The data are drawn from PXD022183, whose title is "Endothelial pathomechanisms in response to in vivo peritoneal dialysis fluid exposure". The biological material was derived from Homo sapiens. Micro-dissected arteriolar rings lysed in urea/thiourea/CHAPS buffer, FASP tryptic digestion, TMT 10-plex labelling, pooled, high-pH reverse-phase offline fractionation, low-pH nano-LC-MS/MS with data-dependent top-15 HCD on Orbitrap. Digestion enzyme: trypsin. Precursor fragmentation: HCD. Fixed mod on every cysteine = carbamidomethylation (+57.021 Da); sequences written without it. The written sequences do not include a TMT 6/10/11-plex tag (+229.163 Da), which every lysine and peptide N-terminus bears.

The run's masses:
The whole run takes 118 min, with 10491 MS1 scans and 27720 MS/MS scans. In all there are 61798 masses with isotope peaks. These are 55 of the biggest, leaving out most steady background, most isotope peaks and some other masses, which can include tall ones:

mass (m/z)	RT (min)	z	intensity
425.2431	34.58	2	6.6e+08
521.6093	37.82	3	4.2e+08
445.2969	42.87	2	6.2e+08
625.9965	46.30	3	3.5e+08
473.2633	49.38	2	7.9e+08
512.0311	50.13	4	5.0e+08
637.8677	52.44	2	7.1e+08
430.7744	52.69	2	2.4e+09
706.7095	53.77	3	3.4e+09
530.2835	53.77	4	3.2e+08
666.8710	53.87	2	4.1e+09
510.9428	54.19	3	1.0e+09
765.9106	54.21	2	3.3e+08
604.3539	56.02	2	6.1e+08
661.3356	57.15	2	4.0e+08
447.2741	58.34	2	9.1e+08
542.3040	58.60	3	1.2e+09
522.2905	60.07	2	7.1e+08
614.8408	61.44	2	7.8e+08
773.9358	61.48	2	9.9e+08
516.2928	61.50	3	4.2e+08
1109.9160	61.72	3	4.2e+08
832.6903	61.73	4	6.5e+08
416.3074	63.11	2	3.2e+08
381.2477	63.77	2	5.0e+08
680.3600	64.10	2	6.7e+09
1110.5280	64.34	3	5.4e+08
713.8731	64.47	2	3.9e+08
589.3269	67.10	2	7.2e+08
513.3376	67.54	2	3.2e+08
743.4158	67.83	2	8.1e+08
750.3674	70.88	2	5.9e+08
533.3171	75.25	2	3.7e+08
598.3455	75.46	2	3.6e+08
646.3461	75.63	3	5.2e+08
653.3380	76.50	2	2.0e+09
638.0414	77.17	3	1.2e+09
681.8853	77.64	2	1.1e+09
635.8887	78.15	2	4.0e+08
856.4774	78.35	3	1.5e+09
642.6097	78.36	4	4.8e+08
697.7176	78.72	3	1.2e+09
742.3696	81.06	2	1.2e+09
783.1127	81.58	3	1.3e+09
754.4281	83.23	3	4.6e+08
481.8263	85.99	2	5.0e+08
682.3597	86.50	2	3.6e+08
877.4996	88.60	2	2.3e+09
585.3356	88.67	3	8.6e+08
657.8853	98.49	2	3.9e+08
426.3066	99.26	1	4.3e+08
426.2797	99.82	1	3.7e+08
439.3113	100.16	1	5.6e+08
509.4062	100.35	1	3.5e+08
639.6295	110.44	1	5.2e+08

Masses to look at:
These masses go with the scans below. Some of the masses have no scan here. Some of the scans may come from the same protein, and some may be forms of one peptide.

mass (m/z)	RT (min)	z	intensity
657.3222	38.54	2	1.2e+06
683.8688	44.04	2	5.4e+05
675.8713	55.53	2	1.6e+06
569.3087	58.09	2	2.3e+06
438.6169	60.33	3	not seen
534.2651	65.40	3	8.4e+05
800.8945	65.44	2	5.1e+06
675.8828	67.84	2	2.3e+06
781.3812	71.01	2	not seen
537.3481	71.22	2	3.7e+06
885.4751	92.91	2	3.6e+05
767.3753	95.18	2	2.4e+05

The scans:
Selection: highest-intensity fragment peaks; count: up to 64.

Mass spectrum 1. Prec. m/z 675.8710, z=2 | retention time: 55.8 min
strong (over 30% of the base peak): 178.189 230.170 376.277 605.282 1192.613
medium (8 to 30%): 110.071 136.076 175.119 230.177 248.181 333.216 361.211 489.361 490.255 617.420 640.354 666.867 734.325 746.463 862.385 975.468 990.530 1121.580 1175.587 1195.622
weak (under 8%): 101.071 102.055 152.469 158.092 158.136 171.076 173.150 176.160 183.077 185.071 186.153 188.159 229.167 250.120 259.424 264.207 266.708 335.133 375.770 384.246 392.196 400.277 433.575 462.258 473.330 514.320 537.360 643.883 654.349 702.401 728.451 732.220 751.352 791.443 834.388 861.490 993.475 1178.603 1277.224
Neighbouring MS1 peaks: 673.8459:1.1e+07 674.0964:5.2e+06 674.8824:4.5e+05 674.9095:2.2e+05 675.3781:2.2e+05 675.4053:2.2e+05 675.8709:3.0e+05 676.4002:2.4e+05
Peak labels:
immonium Q 101.071
immonium E 102.055
intact tag 230.170
a1 333.216
b1 361.211
y1 376.277
a2 462.258
y2 489.361
b2 490.255
b3 605.282
y3 617.420
precursor-H2O^2+ 666.867
y4-H2O 728.451
b4 734.325
y4 746.463
a5 834.388
y5 861.490
b5 862.385
b6 975.468
y6 990.530
Possible peptides:
1. MEDEQLK (prob. 0.99)
From: Copper chaperone for superoxide dismutase (CCS, O14618)

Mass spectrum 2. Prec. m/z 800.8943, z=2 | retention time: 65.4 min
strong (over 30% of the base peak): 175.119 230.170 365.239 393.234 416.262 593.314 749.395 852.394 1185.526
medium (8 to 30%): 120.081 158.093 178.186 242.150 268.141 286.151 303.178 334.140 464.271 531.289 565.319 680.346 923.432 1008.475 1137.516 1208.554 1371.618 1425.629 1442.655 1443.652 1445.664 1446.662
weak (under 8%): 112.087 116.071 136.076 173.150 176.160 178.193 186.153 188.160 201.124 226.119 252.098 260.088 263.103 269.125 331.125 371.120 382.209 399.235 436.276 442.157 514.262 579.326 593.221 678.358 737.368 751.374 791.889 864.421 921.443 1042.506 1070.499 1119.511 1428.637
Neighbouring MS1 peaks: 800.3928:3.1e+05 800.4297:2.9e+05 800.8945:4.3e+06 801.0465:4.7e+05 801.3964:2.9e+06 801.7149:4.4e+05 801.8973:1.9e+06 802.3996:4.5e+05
Peak labels:
immonium R-NH3 112.087
immonium F 120.081
immonium Y 136.076
y1-NH3 158.093
y1 175.119
intact tag 230.170
int IQ 242.150
int SGD 260.088
int FD 263.103
y2-NH3 286.151
y2 303.178
int SGDA 331.125
int DAF 334.140
a1 365.239
b1 393.234
y3-NH3 399.235
y3 416.262
a2 436.276
b2 464.271
y4-NH3 514.262
y4 531.289
a3 565.319
b3 593.314
y5 678.358
b4 680.346
b5 737.368
y6 749.395
precursor-H2O^2+ 791.889
b6 852.394
y7 864.421
y8 921.443
b7 923.432
y9 1008.475
a8 1042.506
b8 1070.499
y10-H2O 1119.511
y10 1137.516
b9 1185.526
y11 1208.554
Possible peptides:
1. YAESGDAFDIQR (prob. 0.99)
From: Thromboxane-A synthase (TBXAS1, P24557)

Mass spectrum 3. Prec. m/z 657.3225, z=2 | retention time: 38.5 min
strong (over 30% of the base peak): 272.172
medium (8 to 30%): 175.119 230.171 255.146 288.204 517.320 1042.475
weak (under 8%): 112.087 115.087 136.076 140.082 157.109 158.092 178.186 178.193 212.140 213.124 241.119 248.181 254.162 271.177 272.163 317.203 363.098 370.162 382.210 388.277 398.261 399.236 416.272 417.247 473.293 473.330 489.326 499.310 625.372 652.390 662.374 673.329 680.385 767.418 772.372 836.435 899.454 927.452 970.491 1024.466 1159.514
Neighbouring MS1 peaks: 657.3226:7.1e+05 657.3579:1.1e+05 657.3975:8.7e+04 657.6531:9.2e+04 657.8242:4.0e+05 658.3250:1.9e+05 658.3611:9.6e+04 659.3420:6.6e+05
Peak labels:
immonium R-NH3 112.087
immonium Y 136.076
y1-H2O 157.109
y1-NH3 158.092
y1 175.119
intact tag 230.171
y2-H2O 254.162
y2-NH3 255.146
y2 272.172
b1 317.203
int SCD 363.098
a2 388.277
b2-H2O 398.261
b2 416.272
a3 489.326
b3-H2O 499.310
b3 517.320
a4 652.390
b4-H2O 662.374
b4 680.385
b5 767.418
a6 899.454
b6 927.452
b7-H2O 1024.466
b7 1042.475
Possible peptides:
1. SVTYSCDPR (prob. 0.99)
From: C4b-binding protein alpha chain (C4BPA, P04003)

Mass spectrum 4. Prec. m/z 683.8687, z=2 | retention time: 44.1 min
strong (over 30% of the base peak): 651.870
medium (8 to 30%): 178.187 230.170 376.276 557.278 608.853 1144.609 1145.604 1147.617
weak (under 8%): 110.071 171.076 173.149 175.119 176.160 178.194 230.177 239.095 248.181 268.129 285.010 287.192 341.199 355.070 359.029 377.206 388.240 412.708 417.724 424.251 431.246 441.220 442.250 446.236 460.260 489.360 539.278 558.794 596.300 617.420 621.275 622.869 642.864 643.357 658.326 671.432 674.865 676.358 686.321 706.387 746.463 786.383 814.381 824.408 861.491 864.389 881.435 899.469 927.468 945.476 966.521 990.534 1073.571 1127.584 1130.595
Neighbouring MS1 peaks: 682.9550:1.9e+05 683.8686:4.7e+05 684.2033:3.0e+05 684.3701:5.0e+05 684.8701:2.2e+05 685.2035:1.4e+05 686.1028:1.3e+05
Compared with scan 1, this peptide measures about 16.00 Da heavier. Shared peaks include scan 1's y1, y2, y3, y4, y5 and y6. Moved by the same mass: scan 1's b1 to 377.206, b3 to 621.275.
Peak labels:
intact tag 230.170
y1 376.276
b1 377.206
y5^2+ 431.246
b2-CH4SO 442.250
y2 489.360
b3-CH4SO 557.278
y3 617.420
b3 621.275
precursor-CH4SO^2+ 651.870
precursor-H2O^2+ 674.865
b4-CH4SO 686.321
y4 746.463
b5-CH4SO 814.381
y5 861.491
b6-CH4SO 927.468
y6 990.534
Possible peptides:
1. M(ox)EDEQLK (prob. 0.90)
From: Copper chaperone for superoxide dismutase (CCS, O14618)

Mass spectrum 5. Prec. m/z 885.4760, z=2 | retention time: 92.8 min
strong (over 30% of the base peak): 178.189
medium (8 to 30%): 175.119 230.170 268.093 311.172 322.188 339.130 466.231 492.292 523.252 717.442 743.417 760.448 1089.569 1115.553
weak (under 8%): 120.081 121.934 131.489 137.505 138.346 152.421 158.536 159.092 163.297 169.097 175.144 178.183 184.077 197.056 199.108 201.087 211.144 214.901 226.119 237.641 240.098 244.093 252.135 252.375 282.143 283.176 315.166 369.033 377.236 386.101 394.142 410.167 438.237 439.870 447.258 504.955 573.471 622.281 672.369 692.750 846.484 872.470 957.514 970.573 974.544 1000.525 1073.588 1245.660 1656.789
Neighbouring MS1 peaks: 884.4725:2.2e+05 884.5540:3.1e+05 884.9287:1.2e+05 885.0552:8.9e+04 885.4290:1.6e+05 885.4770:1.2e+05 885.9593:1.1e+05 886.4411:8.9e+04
Peak labels: none made
Possible peptides: unidentified

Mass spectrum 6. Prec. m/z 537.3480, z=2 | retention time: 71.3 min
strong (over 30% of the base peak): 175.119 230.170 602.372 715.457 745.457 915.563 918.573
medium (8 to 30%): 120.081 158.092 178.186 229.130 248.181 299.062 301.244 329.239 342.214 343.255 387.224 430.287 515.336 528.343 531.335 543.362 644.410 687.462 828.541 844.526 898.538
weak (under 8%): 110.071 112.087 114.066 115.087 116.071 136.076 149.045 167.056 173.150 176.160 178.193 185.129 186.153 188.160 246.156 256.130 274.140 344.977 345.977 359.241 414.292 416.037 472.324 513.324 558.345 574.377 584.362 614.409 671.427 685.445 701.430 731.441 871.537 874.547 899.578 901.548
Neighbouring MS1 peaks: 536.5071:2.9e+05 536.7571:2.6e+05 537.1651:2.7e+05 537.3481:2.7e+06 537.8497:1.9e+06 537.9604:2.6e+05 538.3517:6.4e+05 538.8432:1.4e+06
Peak labels:
immonium R-NH3 112.087
y1-NH3 158.092
y1 175.119
int AL 185.129
y2-NH3 229.130
intact tag 230.170
y2 246.156
int TTA-H2O 256.130
int TTA 274.140
a1 301.244
b1 329.239
y3-NH3 342.214
y3 359.241
int TTAL 387.224
b2 430.287
y4 472.324
b3-H2O 513.324
precursor-H2O^2+ 528.343
b3 531.335
y5 543.362
a4 574.377
b4-H2O 584.362
b4 602.372
y6 644.410
a5 687.462
b5 715.457
y7 745.457
b6 828.541
b7 899.578
Possible peptides:
1. VTTALLAR (prob. 0.99)
From: Spermatogenesis-associated protein 20 (SPATA20, Q8TB22)

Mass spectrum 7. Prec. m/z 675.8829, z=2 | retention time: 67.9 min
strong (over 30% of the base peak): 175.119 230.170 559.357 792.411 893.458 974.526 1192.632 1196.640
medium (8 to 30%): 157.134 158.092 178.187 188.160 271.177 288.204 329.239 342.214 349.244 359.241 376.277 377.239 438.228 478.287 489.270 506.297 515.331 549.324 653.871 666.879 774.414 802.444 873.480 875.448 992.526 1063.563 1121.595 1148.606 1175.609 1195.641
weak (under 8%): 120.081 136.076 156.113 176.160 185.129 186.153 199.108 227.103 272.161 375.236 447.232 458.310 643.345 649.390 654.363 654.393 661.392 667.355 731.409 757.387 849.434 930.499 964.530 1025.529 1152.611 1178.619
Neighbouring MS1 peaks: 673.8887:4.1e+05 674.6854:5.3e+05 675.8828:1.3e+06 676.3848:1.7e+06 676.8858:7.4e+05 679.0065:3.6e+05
Peak labels:
immonium F 120.081
int AI-CO 157.134
y1-NH3 158.092
y1 175.119
int AI 185.129
intact tag 230.170
y2-NH3 271.177
int TVA 272.161
y2 288.204
y3-NH3 342.214
a1 349.244
y3 359.241
b1 377.239
y4 458.310
b2 478.287
b3 549.324
y5 559.357
precursor-H2O^2+ 666.879
b5 792.411
y7 802.444
y8 873.480
b6-H2O 875.448
b6 893.458
a7 964.530
y9 974.526
b7 992.526
b8 1063.563
Possible peptides:
1. FTAQDTVAIR (prob. 0.99)
From: GTPase IMAP family member 5 (GIMAP5, Q96F15)

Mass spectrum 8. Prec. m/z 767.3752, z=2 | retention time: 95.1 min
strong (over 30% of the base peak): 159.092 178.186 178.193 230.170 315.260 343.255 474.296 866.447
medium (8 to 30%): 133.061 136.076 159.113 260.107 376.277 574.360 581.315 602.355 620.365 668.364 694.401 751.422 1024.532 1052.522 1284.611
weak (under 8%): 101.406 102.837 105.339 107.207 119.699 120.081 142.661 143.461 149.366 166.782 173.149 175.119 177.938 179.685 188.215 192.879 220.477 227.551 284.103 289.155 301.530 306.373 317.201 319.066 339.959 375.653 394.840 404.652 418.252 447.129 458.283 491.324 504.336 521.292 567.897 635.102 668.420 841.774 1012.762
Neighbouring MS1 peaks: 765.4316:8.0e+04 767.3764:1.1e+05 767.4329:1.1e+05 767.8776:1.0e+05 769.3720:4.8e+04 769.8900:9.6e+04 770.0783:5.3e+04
Peak labels:
y1 133.061
immonium Y 136.076
immonium W 159.092
intact tag 230.170
b1 317.201
b2 418.252
b3 581.315
b4 694.401
b5 751.422
b6 866.447
a7 1024.532
b7 1052.522
b9-H2O 1284.611
Possible peptides:
1. STYLGDWYSVN (prob. 0.99)
From: Legumain (LGMN, Q99538)

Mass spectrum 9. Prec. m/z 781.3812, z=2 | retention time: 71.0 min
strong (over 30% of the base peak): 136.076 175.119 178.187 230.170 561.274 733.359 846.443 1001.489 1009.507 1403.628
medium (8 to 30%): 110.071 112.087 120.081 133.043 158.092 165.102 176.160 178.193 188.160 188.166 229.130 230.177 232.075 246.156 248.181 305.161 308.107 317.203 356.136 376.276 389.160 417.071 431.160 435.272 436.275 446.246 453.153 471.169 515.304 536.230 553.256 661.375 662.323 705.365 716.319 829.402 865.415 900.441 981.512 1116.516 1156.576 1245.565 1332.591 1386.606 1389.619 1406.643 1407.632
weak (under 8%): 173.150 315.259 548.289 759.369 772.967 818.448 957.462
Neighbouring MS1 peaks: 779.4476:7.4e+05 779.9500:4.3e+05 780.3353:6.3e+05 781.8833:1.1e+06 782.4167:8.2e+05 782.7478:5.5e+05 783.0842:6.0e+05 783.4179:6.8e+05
Peak labels:
immonium R-NH3 112.087
immonium F 120.081
immonium C(cam) 133.043
immonium Y 136.076
y1-NH3 158.092
y1 175.119
y2-NH3 229.130
intact tag 230.170
int CA 232.075
y2 246.156
int FC 308.107
b1 317.203
y3-NH3 389.160
b2 446.246
int YFC 471.169
y4-NH3 536.230
y4 553.256
b3 561.274
b4 662.323
a5 705.365
y5 716.319
b5 733.359
a6 818.448
y6 829.402
b6 846.443
y7 900.441
a7 981.512
y8 1001.489
b7 1009.507
y9 1116.516
b8 1156.576
y10 1245.565
Possible peptides:
1. SEDTALYFCAR (prob. 0.99)

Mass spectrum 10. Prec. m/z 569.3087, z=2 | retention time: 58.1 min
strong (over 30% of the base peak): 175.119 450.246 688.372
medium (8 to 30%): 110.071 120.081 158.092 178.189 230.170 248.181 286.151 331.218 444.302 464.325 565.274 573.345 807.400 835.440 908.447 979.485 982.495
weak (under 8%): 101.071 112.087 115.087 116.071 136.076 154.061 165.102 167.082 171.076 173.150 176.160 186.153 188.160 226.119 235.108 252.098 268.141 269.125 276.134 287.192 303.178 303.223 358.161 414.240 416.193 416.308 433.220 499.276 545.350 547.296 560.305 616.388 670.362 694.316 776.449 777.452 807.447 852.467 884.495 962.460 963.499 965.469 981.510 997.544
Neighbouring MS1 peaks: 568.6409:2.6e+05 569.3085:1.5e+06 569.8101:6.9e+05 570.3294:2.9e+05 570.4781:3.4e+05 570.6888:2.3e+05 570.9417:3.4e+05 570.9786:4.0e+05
Peak labels:
immonium Q 101.071
immonium R-NH3 112.087
immonium F 120.081
y1-NH3 158.092
y1 175.119
intact tag 230.170
int FQ 276.134
y2-NH3 286.151
y2 303.178
a1 303.223
b1 331.218
int LED 358.161
a2 416.308
y3-NH3 433.220
b2 444.302
y3 450.246
a3 545.350
precursor-H2O^2+ 560.305
y4 565.274
b3 573.345
b4-H2O 670.362
b4 688.372
y5 694.316
y6 807.400
a5 807.447
b5 835.440
b6 963.499
Possible peptides:
1. TLEDFQR (prob. 0.99)
From: 3-hydroxyacyl-CoA dehydrogenase type-2 (HSD17B10, Q99714) (or a close relative)

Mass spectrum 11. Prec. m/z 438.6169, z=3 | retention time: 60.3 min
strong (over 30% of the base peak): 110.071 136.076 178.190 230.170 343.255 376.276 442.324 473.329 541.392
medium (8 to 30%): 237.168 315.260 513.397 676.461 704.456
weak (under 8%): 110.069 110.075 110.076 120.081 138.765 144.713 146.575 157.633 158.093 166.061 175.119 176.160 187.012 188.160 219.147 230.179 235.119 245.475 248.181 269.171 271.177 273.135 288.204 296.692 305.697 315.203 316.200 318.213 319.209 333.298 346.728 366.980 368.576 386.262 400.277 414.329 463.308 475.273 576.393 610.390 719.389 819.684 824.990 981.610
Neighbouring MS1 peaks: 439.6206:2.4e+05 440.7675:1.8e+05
Peak labels:
immonium H 110.071
immonium Y 136.076
intact tag 230.170
int HP 235.119
y2^2+ 237.168
y3^2+ 305.697
a1 315.260
b1 343.255
y1 376.276
a2 414.329
b2 442.324
y2 473.329
a3 513.397
b3 541.392
y3 610.390
a4 676.461
b4 704.456
Possible peptides:
1. IVVYHPK (prob. 0.98)
From: DENN domain-containing protein 10 (DENND10, Q8TCE6) (or a close relative)

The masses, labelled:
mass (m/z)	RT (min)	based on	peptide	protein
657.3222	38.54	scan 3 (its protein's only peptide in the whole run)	SVTYSCDPR	C4BPA (rests on one peptide)
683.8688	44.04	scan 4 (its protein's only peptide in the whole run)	M(ox)EDEQLK	CCS (rests on one peptide)
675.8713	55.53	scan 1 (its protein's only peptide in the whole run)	MEDEQLK	CCS (rests on one peptide)
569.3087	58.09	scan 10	TLEDFQR	HSD17B10 (or a close relative)
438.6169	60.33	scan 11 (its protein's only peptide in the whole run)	IVVYHPK	DENND10 (or a close relative) (rests on one peptide)
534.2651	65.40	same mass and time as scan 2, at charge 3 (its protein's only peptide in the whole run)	YAESGDAFDIQR	TBXAS1 (rests on one peptide)
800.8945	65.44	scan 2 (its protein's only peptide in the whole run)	YAESGDAFDIQR	TBXAS1 (rests on one peptide)
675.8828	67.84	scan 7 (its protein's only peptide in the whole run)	FTAQDTVAIR	GIMAP5 (rests on one peptide)
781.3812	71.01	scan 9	SEDTALYFCAR	-
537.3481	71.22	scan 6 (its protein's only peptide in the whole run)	VTTALLAR	SPATA20 (rests on one peptide)
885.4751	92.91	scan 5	not assigned	-
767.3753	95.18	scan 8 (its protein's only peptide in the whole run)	STYLGDWYSVN	LGMN (rests on one peptide)